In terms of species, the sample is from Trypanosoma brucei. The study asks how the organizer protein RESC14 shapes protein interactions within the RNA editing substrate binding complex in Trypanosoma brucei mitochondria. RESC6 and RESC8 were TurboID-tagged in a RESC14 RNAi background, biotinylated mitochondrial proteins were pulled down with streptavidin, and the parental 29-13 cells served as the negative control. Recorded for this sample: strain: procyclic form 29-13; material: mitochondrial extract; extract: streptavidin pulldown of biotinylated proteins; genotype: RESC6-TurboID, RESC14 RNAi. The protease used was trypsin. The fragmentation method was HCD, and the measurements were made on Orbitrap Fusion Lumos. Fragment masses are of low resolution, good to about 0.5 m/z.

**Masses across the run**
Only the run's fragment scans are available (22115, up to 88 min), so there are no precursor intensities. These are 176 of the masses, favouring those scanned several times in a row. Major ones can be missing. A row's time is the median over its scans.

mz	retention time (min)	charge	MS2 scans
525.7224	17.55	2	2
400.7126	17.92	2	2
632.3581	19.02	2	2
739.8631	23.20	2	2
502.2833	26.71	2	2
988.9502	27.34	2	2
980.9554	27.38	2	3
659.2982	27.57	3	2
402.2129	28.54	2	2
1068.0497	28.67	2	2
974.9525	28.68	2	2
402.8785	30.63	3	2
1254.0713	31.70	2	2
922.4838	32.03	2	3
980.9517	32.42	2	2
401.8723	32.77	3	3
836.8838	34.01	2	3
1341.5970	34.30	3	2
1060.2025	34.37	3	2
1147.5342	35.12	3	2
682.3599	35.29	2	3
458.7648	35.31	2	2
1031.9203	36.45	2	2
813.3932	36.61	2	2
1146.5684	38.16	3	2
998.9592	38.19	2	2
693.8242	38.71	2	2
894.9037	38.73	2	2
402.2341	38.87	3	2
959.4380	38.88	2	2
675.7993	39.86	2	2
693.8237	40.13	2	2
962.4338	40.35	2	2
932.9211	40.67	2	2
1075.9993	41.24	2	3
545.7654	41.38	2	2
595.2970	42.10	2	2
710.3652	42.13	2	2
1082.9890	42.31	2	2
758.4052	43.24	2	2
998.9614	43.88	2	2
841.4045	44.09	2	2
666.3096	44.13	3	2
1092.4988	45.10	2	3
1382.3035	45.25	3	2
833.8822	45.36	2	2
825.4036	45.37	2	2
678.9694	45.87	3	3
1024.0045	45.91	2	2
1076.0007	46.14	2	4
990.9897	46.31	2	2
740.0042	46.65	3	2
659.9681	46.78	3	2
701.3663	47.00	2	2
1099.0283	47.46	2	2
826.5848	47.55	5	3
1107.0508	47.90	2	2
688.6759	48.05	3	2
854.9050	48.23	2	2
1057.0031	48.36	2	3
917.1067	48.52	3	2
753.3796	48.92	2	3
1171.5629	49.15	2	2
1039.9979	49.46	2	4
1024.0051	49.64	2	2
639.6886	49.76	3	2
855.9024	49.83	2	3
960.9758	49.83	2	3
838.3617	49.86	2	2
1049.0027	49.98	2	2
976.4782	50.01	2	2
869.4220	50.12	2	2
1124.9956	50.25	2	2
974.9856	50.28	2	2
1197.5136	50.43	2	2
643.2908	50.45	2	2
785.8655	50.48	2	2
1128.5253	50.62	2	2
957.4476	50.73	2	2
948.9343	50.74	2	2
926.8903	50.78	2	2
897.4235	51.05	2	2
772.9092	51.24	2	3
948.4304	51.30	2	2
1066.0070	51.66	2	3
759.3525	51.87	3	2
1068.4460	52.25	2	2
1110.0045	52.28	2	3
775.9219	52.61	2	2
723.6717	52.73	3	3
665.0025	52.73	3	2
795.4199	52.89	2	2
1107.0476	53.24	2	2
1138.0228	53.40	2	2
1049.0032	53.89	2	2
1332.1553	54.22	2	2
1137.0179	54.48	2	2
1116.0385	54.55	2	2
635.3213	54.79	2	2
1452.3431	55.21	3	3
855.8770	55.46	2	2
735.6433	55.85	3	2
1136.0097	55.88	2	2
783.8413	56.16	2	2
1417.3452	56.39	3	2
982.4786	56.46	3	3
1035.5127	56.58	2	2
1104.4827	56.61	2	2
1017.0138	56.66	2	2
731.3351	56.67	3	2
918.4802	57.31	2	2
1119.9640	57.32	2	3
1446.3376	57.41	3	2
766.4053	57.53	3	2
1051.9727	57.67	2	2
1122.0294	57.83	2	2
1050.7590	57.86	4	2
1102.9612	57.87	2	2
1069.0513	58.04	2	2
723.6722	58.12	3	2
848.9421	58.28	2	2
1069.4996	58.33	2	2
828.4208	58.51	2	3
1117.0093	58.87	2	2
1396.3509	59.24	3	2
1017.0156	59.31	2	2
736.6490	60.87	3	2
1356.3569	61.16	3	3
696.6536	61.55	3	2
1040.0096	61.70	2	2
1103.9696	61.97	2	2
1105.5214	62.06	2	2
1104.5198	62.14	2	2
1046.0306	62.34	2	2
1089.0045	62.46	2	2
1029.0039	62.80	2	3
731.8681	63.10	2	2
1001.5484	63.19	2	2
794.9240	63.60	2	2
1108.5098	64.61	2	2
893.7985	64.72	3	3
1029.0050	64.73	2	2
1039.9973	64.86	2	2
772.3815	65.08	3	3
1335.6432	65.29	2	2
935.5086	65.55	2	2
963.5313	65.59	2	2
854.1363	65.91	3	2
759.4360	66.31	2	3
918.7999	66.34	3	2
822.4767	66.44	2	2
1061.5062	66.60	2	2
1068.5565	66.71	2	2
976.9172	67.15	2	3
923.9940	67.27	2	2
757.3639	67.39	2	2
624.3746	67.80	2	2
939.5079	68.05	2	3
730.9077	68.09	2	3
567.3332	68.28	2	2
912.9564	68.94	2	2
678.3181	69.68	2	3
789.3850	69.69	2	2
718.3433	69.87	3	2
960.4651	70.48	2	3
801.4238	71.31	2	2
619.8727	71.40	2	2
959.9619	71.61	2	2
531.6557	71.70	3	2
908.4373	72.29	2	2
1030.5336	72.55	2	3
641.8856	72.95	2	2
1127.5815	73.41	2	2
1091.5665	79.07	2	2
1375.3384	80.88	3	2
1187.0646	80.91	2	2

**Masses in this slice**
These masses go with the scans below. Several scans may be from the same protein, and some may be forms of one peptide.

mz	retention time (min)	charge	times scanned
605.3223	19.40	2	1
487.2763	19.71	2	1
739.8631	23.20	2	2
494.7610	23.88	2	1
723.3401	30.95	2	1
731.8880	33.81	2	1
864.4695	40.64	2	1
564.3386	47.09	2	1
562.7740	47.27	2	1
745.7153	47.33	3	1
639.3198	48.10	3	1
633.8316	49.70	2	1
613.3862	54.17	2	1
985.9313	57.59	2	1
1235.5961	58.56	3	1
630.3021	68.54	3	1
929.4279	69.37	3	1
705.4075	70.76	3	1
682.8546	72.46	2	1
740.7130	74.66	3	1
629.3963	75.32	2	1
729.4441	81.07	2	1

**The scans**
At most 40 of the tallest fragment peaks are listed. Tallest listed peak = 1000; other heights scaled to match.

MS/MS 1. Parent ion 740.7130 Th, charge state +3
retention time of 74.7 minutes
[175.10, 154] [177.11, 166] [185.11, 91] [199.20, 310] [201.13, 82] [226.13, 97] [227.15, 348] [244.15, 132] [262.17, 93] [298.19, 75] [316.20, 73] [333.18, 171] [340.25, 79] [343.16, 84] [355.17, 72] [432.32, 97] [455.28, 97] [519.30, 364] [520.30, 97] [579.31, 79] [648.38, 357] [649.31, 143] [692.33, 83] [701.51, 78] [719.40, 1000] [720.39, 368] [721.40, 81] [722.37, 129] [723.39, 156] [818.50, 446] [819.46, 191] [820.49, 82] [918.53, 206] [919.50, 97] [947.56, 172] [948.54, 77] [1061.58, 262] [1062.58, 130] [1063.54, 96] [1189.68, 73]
Call: LLLDSFNDLQNEVAESVASR (99%)
Source protein: Uncharacterized protein (Tb08.5H5.720, Q57UI2)
Peak assignments:
| m/z | ion |
|---|---|
| 175.10 | y1 |
| 262.17 | y2 |
| 333.18 | y3 |
| 432.32 | y4 |
| 519.30 | y5 |
| 648.38 | y6 |
| 719.40 | y7 |
| 818.50 | y8 |
| 947.56 | y9 |
| 1061.58 | y10 |
| 1189.68 | y11 |
| 227.15 | b2 |
| 340.25 | b3 |
| 455.28 | b4 |
| 918.53 | b8 |
| 244.15 | y2-H2O |
| 316.20 | y3-NH3 |
| 199.20 | a2 |
| 520.30 | y5 13C |
| 649.31 | y6 13C |
| 720.39 | y7 13C |
| 819.46 | y8 13C |
| 919.50 | b8 13C |
| 948.54 | y9 13C |
| 1062.58 | y10 13C |

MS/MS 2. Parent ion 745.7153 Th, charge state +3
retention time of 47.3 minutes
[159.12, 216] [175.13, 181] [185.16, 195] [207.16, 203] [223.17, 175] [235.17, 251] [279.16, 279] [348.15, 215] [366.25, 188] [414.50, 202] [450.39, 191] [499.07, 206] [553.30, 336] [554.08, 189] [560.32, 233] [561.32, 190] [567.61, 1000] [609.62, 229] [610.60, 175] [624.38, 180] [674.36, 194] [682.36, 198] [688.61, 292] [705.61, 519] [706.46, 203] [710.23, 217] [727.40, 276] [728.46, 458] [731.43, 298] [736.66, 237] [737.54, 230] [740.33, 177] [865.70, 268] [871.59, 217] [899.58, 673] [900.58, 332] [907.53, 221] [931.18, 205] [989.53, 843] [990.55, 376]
Call: RPSGYGLPAPHLPEAGEMVEK (99%)
Source protein: Uncharacterized protein (Tb08.5H5.720, Q57UI2)
Peak assignments:
| m/z | ion |
|---|---|
| 989.53 | y9 |
| 731.43 | b7 |
| 366.25 | b7²⁺ |
| 899.58 | b9 |
| 450.39 | b9²⁺ |
| 499.07 | b10²⁺ |
| 567.61 | b11²⁺ |
| 865.70 | b17²⁺ |
| 931.18 | b18²⁺ |
| 674.36 | y6-H2O |
| 900.58 | b9 13C |
| 990.55 | y9 13C |

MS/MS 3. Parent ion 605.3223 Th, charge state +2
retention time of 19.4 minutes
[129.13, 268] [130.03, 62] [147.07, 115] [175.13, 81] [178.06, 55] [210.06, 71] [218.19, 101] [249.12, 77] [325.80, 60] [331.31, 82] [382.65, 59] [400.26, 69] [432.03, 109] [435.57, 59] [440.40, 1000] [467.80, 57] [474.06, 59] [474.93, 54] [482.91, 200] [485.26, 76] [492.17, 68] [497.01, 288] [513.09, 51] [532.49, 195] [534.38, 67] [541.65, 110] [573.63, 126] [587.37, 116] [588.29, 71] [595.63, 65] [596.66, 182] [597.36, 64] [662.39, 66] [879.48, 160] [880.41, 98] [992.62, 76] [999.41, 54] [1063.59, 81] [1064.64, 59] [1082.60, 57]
Call: LRDGAHNDLAK (99%)
Source protein: Protein kinase domain-containing protein (Tb10.6k15.1800, Q38AA0)
Peak assignments:
| m/z | ion |
|---|---|
| 147.07 | y1 |
| 218.19 | y2 |
| 331.31 | y3 |
| 325.80 | b6²⁺ |
| 879.48 | b8 |
| 440.40 | b8²⁺ |
| 992.62 | b9 |
| 497.01 | b9²⁺ |
| 1063.59 | b10 |
| 532.49 | b10²⁺ |
| 129.13 | y1-H2O |
| 485.26 | a5 |
| 596.66 | prec-H2O²⁺ |
| 880.41 | b8 13C |
| 1064.64 | b10 13C |

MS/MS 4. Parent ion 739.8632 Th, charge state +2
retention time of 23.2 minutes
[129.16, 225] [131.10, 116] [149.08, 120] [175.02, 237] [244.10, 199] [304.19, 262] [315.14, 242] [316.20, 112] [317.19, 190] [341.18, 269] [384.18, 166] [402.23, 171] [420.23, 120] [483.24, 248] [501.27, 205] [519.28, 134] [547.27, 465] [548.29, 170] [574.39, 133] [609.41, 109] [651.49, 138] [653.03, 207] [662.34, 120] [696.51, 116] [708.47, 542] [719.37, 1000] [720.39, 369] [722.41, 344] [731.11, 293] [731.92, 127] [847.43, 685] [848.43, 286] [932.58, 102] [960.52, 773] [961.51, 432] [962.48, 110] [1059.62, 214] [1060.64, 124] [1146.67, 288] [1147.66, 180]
Call: SSSASVLKGDGGEER (99%)
Source protein: Uncharacterized protein (Tb08.5H5.720, Q57UI2)
Peak assignments:
| m/z | ion |
|---|---|
| 304.19 | y2 |
| 547.27 | y5 |
| 662.34 | y6 |
| 719.37 | y7 |
| 847.43 | y8 |
| 960.52 | y9 |
| 1059.62 | y10 |
| 1146.67 | y11 |
| 609.41 | y12²⁺ |
| 696.51 | y14²⁺ |
| 420.23 | b5 |
| 519.28 | b6 |
| 932.58 | b10 |
| 244.10 | b3-H2O |
| 315.14 | b4-H2O |
| 402.23 | b5-H2O |
| 501.27 | b6-H2O |
| 175.02 | b2 or y1 |
| 653.03 | y13²⁺ or b14²⁺ |
| 731.11 | prec-H2O²⁺ |
| 548.29 | y5 13C |
| 720.39 | y7 13C |
| 848.43 | y8 13C |
| 961.51 | y9 13C |
| 1060.64 | y10 13C |
| 1147.66 | y11 13C |

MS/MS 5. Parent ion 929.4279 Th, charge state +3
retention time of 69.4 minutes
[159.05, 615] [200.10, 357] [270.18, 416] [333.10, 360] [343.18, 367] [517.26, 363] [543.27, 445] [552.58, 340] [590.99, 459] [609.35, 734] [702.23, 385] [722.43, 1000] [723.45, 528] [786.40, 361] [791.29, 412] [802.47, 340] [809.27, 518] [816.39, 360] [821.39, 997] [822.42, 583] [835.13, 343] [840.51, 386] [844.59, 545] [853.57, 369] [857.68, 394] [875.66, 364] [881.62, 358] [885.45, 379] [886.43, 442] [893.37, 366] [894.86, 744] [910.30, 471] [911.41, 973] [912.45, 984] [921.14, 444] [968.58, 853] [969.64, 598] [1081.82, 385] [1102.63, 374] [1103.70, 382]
Call: SATDSDAETHAATC[Carbamidomethyl]ESALFVLAEFSR (90%)
Source protein: Uncharacterized protein (Tb08.5H5.720, Q57UI2)
Peak assignments:
| m/z | ion |
|---|---|
| 609.35 | y5 |
| 722.43 | y6 |
| 821.39 | y7 |
| 968.58 | y8 |
| 886.43 | y16²⁺ |
| 159.05 | b2 |
| 853.57 | b17²⁺ |
| 910.30 | b18²⁺ |
| 723.45 | y6 13C |
| 822.42 | y7 13C |
| 969.64 | y8 13C |

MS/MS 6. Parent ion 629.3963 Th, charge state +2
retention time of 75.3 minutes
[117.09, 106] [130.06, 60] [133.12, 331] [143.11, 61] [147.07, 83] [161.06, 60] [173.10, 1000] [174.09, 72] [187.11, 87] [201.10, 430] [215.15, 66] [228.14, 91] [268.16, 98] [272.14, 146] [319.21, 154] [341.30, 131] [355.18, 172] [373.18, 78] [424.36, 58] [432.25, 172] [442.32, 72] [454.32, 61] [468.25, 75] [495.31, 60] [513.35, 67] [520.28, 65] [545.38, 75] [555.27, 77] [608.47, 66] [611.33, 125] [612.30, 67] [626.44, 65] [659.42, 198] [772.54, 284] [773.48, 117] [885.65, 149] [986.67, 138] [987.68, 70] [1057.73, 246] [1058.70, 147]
Call: SIATILNIITAK (99%)
Source protein: Calcium motive p-type ATPase, putative (Tb09.244.2570, Q38CW7)
Peak assignments:
| m/z | ion |
|---|---|
| 147.07 | y1 |
| 319.21 | y3 |
| 432.25 | y4 |
| 545.38 | y5 |
| 659.42 | y6 |
| 772.54 | y7 |
| 885.65 | y8 |
| 986.67 | y9 |
| 1057.73 | y10 |
| 201.10 | b2 |
| 272.14 | b3 |
| 373.18 | b4 |
| 130.06 | y1-NH3 |
| 355.18 | b4-H2O |
| 468.25 | b5-H2O |
| 173.10 | a2 |
| 773.48 | y7 13C |
| 987.68 | y9 13C |
| 1058.70 | y10 13C |

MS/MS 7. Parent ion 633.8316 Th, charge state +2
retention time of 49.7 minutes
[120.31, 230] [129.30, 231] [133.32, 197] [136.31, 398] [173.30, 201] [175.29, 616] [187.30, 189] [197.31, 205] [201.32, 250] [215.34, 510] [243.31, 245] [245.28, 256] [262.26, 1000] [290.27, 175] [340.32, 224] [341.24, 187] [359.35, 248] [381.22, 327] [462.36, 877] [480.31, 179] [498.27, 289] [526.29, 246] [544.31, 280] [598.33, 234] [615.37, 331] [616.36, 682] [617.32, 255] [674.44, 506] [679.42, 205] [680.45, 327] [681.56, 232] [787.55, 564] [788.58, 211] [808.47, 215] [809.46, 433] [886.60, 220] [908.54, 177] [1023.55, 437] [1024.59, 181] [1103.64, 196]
Call: YGC[Carbamidomethyl]VITVDALR (99%)
Source protein: Kinetoplast polyadenylation/uridylation factor 1 (10C8.390, Q587F7)
Peak assignments:
| m/z | ion |
|---|---|
| 175.29 | y1 |
| 359.35 | y3 |
| 674.44 | y6 |
| 787.55 | y7 |
| 886.60 | y8 |
| 1103.64 | y10 |
| 381.22 | b3 |
| 480.31 | b4 |
| 908.54 | b8 |
| 788.58 | y7 13C |

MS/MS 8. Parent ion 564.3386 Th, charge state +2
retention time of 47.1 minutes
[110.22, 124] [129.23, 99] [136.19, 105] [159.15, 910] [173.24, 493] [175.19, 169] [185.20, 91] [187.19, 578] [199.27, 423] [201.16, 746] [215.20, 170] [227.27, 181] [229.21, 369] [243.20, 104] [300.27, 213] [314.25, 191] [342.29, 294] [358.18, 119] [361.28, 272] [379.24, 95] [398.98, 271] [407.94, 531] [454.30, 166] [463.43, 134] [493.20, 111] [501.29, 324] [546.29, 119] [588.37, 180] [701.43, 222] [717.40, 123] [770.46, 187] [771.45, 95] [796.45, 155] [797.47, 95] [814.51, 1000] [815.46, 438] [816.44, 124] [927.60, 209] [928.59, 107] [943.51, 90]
Call: TVLLLSPEQK (85%)
Source protein: Uncharacterized protein (Tb08.5H5.720, Q57UI2)
Peak assignments:
| m/z | ion |
|---|---|
| 501.29 | y4 |
| 588.37 | y5 |
| 701.43 | y6 |
| 814.51 | y7 |
| 407.94 | y7²⁺ |
| 927.60 | y8 |
| 201.16 | b2 |
| 314.25 | b3 |
| 796.45 | y7-H2O |
| 173.24 | a2 |
| 815.46 | y7 13C |
| 928.59 | y8 13C |

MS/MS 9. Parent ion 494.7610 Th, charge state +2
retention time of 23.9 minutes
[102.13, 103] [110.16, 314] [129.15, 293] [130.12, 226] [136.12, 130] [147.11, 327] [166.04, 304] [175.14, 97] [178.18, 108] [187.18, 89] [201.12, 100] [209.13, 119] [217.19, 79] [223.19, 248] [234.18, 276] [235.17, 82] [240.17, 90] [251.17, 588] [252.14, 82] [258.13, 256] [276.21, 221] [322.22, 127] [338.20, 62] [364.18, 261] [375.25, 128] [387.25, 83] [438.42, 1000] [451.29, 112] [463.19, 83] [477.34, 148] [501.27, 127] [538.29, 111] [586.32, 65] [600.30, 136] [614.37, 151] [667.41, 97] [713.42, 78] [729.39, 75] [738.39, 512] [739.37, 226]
Call: LHAEYVEK (99%)
Source protein: Kinetoplast polyadenylation/uridylation factor 1 (10C8.390, Q587F7)
Peak assignments:
| m/z | ion |
|---|---|
| 147.11 | y1 |
| 276.21 | y2 |
| 375.25 | y3 |
| 538.29 | y4 |
| 667.41 | y5 |
| 738.39 | y6 |
| 438.42 | y7²⁺ |
| 251.17 | b2 |
| 322.22 | b3 |
| 451.29 | b4 |
| 614.37 | b5 |
| 713.42 | b6 |
| 129.15 | y1-H2O |
| 258.13 | y2-H2O |
| 217.19 | b4-H2O²⁺ |
| 223.19 | a2 |
| 586.32 | a5 |
| 110.16 | imm H |
| 136.12 | imm Y |
| 739.37 | y6 13C |

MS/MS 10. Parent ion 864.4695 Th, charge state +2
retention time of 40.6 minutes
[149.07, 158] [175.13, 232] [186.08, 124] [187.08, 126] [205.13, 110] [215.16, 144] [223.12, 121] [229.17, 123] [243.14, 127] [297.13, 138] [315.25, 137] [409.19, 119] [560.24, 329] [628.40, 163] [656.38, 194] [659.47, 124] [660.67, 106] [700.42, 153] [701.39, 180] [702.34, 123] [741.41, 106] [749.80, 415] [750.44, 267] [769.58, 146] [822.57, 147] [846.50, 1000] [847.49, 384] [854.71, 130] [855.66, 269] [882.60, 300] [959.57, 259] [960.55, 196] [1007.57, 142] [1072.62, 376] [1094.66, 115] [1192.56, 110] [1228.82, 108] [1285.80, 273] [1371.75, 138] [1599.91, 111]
Call: KGQEGGVLLPSSSEALR (99%)
Source protein: Uncharacterized protein (Tb08.5H5.720, Q57UI2)
Peak assignments:
| m/z | ion |
|---|---|
| 175.13 | y1 |
| 846.50 | y8 |
| 959.57 | y9 |
| 1072.62 | y10 |
| 1228.82 | y12 |
| 1285.80 | y13 |
| 1599.91 | y16 |
| 186.08 | b2 |
| 656.38 | b7 |
| 769.58 | b8 |
| 882.60 | b9 |
| 297.13 | b3-NH3 |
| 628.40 | a7 |
| 855.66 | prec-H2O²⁺ |
| 847.49 | y8 13C |
| 960.55 | y9 13C |

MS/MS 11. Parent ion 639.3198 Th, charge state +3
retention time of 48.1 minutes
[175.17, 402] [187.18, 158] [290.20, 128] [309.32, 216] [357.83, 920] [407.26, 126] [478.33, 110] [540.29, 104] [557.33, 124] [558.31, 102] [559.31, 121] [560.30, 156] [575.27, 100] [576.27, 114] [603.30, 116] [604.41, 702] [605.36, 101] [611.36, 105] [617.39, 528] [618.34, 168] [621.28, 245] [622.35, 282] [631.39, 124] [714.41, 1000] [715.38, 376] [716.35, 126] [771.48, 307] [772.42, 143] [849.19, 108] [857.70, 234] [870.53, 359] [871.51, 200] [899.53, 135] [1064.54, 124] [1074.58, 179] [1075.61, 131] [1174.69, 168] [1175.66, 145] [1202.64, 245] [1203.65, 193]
Call: AMSLRPDVFGQPPTEDR (99%)
Source protein: Uncharacterized protein (Tb08.5H5.720, Q57UI2)
Peak assignments:
| m/z | ion |
|---|---|
| 175.17 | y1 |
| 617.39 | y5 |
| 309.32 | y5²⁺ |
| 714.41 | y6 |
| 357.83 | y6²⁺ |
| 899.53 | y8 |
| 857.70 | y15²⁺ |
| 559.31 | b5 |
| 771.48 | b7 |
| 870.53 | b8 |
| 1074.58 | b10 |
| 1202.64 | b11 |
| 290.20 | y2 or b3 |
| 618.34 | y5 13C |
| 715.38 | y6 13C |
| 772.42 | b7 13C |
| 1075.61 | b10 13C |
| 1203.65 | b11 13C |

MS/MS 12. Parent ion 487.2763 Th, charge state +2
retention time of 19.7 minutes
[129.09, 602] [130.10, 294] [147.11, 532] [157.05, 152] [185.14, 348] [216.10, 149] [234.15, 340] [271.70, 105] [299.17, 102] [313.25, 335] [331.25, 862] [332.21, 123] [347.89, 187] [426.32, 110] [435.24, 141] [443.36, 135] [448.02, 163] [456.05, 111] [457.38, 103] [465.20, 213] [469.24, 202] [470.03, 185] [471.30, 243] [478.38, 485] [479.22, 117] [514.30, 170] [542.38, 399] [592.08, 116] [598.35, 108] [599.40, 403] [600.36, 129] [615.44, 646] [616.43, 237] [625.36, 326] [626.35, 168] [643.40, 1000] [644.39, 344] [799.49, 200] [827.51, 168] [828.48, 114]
Call: RGSGIATPSK (99%)
Source protein: Uncharacterized protein (Tb08.5H5.720, Q57UI2)
Peak assignments:
| m/z | ion |
|---|---|
| 147.11 | y1 |
| 234.15 | y2 |
| 331.25 | y3 |
| 616.43 | y6 |
| 471.30 | b5 |
| 542.38 | b6 |
| 271.70 | b6²⁺ |
| 643.40 | b7 |
| 827.51 | b9 |
| 216.10 | y2-H2O |
| 625.36 | b7-H2O |
| 443.36 | a5 |
| 129.09 | a1 or y1-H2O |
| 313.25 | y3-H2O or b7-H2O²⁺ |
| 799.49 | y9-H2O or a9 |
| 478.38 | prec-H2O²⁺ |
| 644.39 | b7 13C |
| 828.48 | b9 13C |

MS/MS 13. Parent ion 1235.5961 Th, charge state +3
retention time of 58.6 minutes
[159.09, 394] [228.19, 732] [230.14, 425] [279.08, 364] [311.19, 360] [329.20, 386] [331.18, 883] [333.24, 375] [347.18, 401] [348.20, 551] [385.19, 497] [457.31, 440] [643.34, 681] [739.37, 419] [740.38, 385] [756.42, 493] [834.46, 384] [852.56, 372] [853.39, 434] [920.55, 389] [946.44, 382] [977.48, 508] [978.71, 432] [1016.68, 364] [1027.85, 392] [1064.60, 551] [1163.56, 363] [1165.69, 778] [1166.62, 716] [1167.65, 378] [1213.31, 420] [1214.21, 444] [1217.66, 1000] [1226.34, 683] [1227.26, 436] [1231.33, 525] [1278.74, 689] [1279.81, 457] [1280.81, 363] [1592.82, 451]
Call: no reliable match

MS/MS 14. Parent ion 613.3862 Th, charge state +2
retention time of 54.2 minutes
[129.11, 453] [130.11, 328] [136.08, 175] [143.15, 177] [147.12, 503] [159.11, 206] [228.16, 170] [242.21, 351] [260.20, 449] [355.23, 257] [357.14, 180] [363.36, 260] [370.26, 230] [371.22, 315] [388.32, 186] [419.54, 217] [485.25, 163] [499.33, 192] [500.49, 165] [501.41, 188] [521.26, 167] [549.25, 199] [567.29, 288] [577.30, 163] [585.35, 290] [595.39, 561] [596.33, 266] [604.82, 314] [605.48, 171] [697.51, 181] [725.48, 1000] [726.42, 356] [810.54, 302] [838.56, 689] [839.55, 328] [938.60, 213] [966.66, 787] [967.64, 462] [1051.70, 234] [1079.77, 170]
Call: RDGGLLLLQLK (90%)
Source protein: Uncharacterized protein (Tb08.5H5.720, Q57UI2)
Peak assignments:
| m/z | ion |
|---|---|
| 147.12 | y1 |
| 260.20 | y2 |
| 388.32 | y3 |
| 501.41 | y4 |
| 499.33 | b5 |
| 725.48 | b7 |
| 363.36 | b7²⁺ |
| 838.56 | b8 |
| 966.66 | b9 |
| 1079.77 | b10 |
| 242.21 | y2-H2O |
| 370.26 | y3-H2O |
| 595.39 | b6-NH3 |
| 129.11 | a1 |
| 697.51 | a7 |
| 938.60 | a9 |
| 1051.70 | y10-H2O or a10 |
| 604.82 | prec-H2O²⁺ |
| 596.33 | b6-NH3 13C |
| 726.42 | b7 13C |
| 839.55 | b8 13C |
| 967.64 | b9 13C |

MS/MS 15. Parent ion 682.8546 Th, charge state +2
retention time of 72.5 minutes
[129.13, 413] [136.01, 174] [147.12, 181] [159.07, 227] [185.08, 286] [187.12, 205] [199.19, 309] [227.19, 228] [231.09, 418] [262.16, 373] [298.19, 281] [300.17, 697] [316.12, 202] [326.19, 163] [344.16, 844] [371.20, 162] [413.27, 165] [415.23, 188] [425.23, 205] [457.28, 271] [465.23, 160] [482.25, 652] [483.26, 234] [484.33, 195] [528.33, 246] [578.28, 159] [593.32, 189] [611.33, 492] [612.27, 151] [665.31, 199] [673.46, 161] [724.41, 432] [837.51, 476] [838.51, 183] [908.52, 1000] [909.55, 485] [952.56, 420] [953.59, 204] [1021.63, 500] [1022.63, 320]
Call: DDIIALIEGYDK (99%)
Source protein: Kinetoplast polyadenylation/uridylation factor 1 (10C8.390, Q587F7)
Peak assignments:
| m/z | ion |
|---|---|
| 147.12 | y1 |
| 262.16 | y2 |
| 425.23 | y3 |
| 482.25 | y4 |
| 611.33 | y5 |
| 724.41 | y6 |
| 837.51 | y7 |
| 908.52 | y8 |
| 1021.63 | y9 |
| 231.09 | b2 |
| 344.16 | b3 |
| 457.28 | b4 |
| 528.33 | b5 |
| 129.13 | y1-H2O |
| 465.23 | y4-NH3 |
| 593.32 | y5-H2O |
| 326.19 | b3-H2O |
| 316.12 | a3 |
| 136.01 | imm Y |
| 483.26 | y4 13C |
| 612.27 | y5 13C |
| 838.51 | y7 13C |
| 909.55 | y8 13C |
| 1022.63 | y9 13C |

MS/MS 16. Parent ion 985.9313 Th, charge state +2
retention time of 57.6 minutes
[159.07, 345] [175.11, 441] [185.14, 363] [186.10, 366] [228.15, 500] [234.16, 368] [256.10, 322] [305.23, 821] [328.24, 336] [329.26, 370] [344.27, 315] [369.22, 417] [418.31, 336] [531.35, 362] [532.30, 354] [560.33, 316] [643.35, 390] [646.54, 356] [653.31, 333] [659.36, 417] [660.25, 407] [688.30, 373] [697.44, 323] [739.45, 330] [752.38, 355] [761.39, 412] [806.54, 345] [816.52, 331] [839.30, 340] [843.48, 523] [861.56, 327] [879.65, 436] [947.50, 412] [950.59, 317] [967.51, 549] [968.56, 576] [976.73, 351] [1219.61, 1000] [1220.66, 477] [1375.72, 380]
Call: M[Oxidation]GDM[Oxidation]EGVSNAWDDLIASK (99%)
Source protein: Kinetoplast polyadenylation/uridylation factor 1 (10C8.390, Q587F7)
Peak assignments:
| m/z | ion |
|---|---|
| 234.16 | y2 |
| 305.23 | y3 |
| 418.31 | y4 |
| 531.35 | y5 |
| 646.54 | y6 |
| 761.39 | y7 |
| 947.50 | y8 |
| 1219.61 | y11 |
| 1375.72 | y13 |
| 688.30 | y13²⁺ |
| 653.31 | b6 |
| 752.38 | b7 |
| 839.30 | b8 |
| 976.73 | prec-H2O²⁺ |
| 159.07 | imm W |
| 1220.66 | y11 13C |

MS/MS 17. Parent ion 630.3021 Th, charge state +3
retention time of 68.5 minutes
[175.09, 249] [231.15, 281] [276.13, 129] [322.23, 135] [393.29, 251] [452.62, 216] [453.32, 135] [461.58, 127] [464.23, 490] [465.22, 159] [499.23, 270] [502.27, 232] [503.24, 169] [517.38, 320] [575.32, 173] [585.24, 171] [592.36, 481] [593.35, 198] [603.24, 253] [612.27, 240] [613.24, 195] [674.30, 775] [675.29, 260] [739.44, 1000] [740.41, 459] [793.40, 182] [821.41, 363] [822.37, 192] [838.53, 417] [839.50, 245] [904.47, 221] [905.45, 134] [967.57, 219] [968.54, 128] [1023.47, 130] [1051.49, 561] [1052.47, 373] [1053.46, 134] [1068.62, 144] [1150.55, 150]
Call: RDDDTAFTEVFQAAFR (99%)
Source protein: Kinetoplast polyadenylation/uridylation factor 1 (10C8.390, Q587F7)
Peak assignments:
| m/z | ion |
|---|---|
| 175.09 | y1 |
| 322.23 | y2 |
| 393.29 | y3 |
| 464.23 | y4 |
| 592.36 | y5 |
| 739.44 | y6 |
| 838.53 | y7 |
| 967.57 | y8 |
| 1068.62 | y9 |
| 502.27 | b4 |
| 603.24 | b5 |
| 674.30 | b6 |
| 821.41 | b7 |
| 461.58 | b8²⁺ |
| 1051.49 | b9 |
| 1150.55 | b10 |
| 585.24 | b5-H2O |
| 904.47 | b8-H2O |
| 517.38 | b9-H2O²⁺ |
| 793.40 | a7 |
| 575.32 | y5-NH3 or a5 |
| 465.22 | y4 13C |
| 593.35 | y5 13C |
| 675.29 | b6 13C |
| 740.41 | y6 13C |
| 822.37 | b7 13C |
| 839.50 | y7 13C |
| 905.45 | b8-H2O 13C |
| 968.54 | y8 13C |
| 1052.47 | b9 13C |

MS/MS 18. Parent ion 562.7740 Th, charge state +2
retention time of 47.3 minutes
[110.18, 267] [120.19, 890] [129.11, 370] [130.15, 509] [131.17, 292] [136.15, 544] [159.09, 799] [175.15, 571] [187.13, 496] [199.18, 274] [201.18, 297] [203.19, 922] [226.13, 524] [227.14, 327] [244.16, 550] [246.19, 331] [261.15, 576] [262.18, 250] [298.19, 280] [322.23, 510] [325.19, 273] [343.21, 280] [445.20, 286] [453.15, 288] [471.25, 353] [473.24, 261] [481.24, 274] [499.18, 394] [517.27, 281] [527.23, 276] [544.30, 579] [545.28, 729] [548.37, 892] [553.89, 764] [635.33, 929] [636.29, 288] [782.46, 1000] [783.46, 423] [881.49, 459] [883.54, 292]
Call: QDVFSPEFR (99%)
Source protein: Protein kinase domain-containing protein (Tb10.6k15.1800, Q38AA0)
Peak assignments:
| m/z | ion |
|---|---|
| 175.15 | y1 |
| 322.23 | y2 |
| 548.37 | y4 |
| 635.33 | y5 |
| 782.46 | y6 |
| 881.49 | y7 |
| 244.16 | b2 |
| 343.21 | b3 |
| 226.13 | b2-H2O |
| 325.19 | b3-H2O |
| 473.24 | b4-NH3 |
| 553.89 | prec-H2O²⁺ |
| 120.19 | imm F |
| 636.29 | y5 13C |
| 783.46 | y6 13C |

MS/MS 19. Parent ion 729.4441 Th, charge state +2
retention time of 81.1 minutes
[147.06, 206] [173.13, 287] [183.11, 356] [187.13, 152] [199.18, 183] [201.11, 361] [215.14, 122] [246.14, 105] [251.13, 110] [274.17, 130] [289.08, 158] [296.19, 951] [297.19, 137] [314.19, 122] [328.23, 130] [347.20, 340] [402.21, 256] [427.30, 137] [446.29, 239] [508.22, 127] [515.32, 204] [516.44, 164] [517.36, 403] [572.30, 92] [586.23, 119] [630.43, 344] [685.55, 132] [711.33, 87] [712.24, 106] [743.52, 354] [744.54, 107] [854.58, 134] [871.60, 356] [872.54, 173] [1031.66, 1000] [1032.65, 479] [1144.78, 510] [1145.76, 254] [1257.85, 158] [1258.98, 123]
Call: VTLLC[Carbamidomethyl]QLLAVTVK (99%)
Source protein: Uncharacterized protein (Tb08.5H5.720, Q57UI2)
Peak assignments:
| m/z | ion |
|---|---|
| 147.06 | y1 |
| 246.14 | y2 |
| 347.20 | y3 |
| 446.29 | y4 |
| 517.36 | y5 |
| 630.43 | y6 |
| 743.52 | y7 |
| 871.60 | y8 |
| 1031.66 | y9 |
| 1144.78 | y10 |
| 1257.85 | y11 |
| 201.11 | b2 |
| 314.19 | b3 |
| 427.30 | b4 |
| 854.58 | y8-NH3 |
| 183.11 | b2-H2O |
| 296.19 | b3-H2O |
| 173.13 | a2 |
| 744.54 | y7 13C |
| 872.54 | y8 13C |
| 1032.65 | y9 13C |
| 1145.76 | y10 13C |
| 1258.98 | y11 13C |

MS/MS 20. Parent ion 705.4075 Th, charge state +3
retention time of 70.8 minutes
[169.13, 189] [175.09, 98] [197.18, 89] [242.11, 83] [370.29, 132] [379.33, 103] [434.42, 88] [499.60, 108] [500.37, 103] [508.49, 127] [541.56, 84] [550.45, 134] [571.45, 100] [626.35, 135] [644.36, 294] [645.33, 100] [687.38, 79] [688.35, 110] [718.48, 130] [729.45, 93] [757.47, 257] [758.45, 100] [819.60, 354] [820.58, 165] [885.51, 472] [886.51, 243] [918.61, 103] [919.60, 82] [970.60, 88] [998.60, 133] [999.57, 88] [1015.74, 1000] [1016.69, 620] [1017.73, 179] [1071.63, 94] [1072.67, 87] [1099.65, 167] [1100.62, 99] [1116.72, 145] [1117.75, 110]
Call: REEAGTLQLTPVTFAVLIR (99%)
Source protein: Kinetoplast polyadenylation/uridylation factor 1 (10C8.390, Q587F7)
Peak assignments:
| m/z | ion |
|---|---|
| 175.09 | y1 |
| 571.45 | y5 |
| 718.48 | y6 |
| 819.60 | y7 |
| 918.61 | y8 |
| 1015.74 | y9 |
| 508.49 | y9²⁺ |
| 1116.72 | y10 |
| 644.36 | b6 |
| 757.47 | b7 |
| 379.33 | b7²⁺ |
| 885.51 | b8 |
| 998.60 | b9 |
| 1099.65 | b10 |
| 626.35 | b6-H2O |
| 541.56 | b10-H2O²⁺ |
| 729.45 | a7 |
| 499.60 | y9-H2O²⁺ or b9²⁺ |
| 970.60 | b18²⁺ or y18-H2O²⁺ |
| 645.33 | b6 13C |
| 758.45 | b7 13C |
| 820.58 | y7 13C |
| 886.51 | b8 13C |
| 999.57 | b9 13C |
| 1016.69 | y9 13C |
| 1100.62 | b10 13C |
| 1117.75 | y10 13C |

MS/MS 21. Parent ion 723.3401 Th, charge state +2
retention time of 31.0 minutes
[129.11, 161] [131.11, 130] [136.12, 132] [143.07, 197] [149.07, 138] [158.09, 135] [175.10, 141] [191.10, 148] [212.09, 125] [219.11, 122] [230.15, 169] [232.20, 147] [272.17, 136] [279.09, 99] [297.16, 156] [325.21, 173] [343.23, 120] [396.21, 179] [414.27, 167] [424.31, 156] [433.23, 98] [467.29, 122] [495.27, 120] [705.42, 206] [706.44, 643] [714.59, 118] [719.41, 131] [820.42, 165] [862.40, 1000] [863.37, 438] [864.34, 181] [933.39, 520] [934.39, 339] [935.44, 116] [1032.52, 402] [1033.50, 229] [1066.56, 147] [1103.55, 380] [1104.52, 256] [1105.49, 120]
Call: AASIAVAPGC[Carbamidomethyl]DEER (99%)
Source protein: Uncharacterized protein (Tb08.5H5.720, Q57UI2)
Peak assignments:
| m/z | ion |
|---|---|
| 175.10 | y1 |
| 433.23 | y3 |
| 862.40 | y7 |
| 933.39 | y8 |
| 467.29 | y8²⁺ |
| 1032.52 | y9 |
| 1103.55 | y10 |
| 143.07 | b2 |
| 230.15 | b3 |
| 343.23 | b4 |
| 414.27 | b5 |
| 158.09 | y1-NH3 |
| 212.09 | b3-H2O |
| 325.21 | b4-H2O |
| 396.21 | b5-H2O |
| 495.27 | b6-H2O |
| 714.59 | prec-H2O²⁺ |
| 863.37 | y7 13C |
| 934.39 | y8 13C |
| 1033.50 | y9 13C |
| 1104.52 | y10 13C |

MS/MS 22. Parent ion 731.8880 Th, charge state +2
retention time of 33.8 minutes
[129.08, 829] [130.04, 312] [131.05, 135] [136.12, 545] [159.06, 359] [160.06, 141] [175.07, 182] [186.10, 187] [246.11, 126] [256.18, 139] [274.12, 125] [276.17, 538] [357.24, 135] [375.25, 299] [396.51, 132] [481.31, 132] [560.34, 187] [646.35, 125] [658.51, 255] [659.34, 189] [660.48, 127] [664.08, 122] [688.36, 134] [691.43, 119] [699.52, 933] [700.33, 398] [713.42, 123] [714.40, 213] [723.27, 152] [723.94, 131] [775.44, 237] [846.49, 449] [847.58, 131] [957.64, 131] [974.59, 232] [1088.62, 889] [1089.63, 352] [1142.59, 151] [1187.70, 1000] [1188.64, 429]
Call: FKVNQAEQEITR (99%)
Source protein: Uncharacterized protein (Tb08.5H5.720, Q57UI2)
Peak assignments:
| m/z | ion |
|---|---|
| 175.07 | y1 |
| 646.35 | y5 |
| 775.44 | y6 |
| 846.49 | y7 |
| 974.59 | y8 |
| 1088.62 | y9 |
| 1187.70 | y10 |
| 658.51 | y11²⁺ |
| 375.25 | b3 |
| 688.36 | b6 |
| 357.24 | b3-H2O |
| 276.17 | y2 or b2 |
| 847.58 | y7 13C |
| 1089.63 | y9 13C |
| 1188.64 | y10 13C |

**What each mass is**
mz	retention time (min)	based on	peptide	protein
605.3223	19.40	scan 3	LRDGAHNDLAK	Protein kinase domain-containing protein (Q38AA0)
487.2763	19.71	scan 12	RGSGIATPSK	Tb08.5H5.720
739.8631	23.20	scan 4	SSSASVLKGDGGEER	Tb08.5H5.720
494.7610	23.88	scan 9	LHAEYVEK	10C8.390
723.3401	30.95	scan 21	AASIAVAPGC[Carbamidomethyl]DEER	Tb08.5H5.720
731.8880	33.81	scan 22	FKVNQAEQEITR	Tb08.5H5.720
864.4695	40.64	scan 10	KGQEGGVLLPSSSEALR	Tb08.5H5.720
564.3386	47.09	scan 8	TVLLLSPEQK	Tb08.5H5.720
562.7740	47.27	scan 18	QDVFSPEFR	Protein kinase domain-containing protein (Q38AA0)
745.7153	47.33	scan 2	RPSGYGLPAPHLPEAGEMVEK	Tb08.5H5.720
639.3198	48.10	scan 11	AMSLRPDVFGQPPTEDR	Tb08.5H5.720
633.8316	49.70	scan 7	YGC[Carbamidomethyl]VITVDALR	10C8.390
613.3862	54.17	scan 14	RDGGLLLLQLK	Tb08.5H5.720
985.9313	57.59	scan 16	M[Oxidation]GDM[Oxidation]EGVSNAWDDLIASK	10C8.390
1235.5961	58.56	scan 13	unknown	-
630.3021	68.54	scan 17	RDDDTAFTEVFQAAFR	10C8.390
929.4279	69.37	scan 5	SATDSDAETHAATC[Carbamidomethyl]ESALFVLAEFSR	Tb08.5H5.720
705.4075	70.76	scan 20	REEAGTLQLTPVTFAVLIR	10C8.390
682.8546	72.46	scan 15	DDIIALIEGYDK	10C8.390
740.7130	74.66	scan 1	LLLDSFNDLQNEVAESVASR	Tb08.5H5.720
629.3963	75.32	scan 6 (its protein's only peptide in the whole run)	SIATILNIITAK	Calcium motive p-type ATPase, putative (Q38CW7) (rests on one peptide)
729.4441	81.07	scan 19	VTLLC[Carbamidomethyl]QLLAVTVK	Tb08.5H5.720

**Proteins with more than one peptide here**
- Scans 1, 2, 4, 5, 8, 10, 11, 12, 14, 19, 21 and 22: 12 peptides of Uncharacterized protein (Tb08.5H5.720, Q57UI2). These scans cover residues 55-65, 120-132, 556-572, 954-979, 1018-1038, 1452-1461, 1649-1668, 2229-2242, 2499-2515, 2524-2533, 2601-2612 and 2683-2697 of its 2880 residues.
- Scans 3 and 18: 2 peptides of Protein kinase domain-containing protein (Tb10.6k15.1800, Q38AA0). These scans cover residues 124-132 and 508-518 of its 529 residues.
- Scans 7, 9, 15, 16, 17 and 20: 6 peptides of Kinetoplast polyadenylation/uridylation factor 1 (10C8.390, Q587F7). These scans cover residues 125-135, 195-206, 254-269, 496-514, 654-671 and 768-775 of its 1003 residues.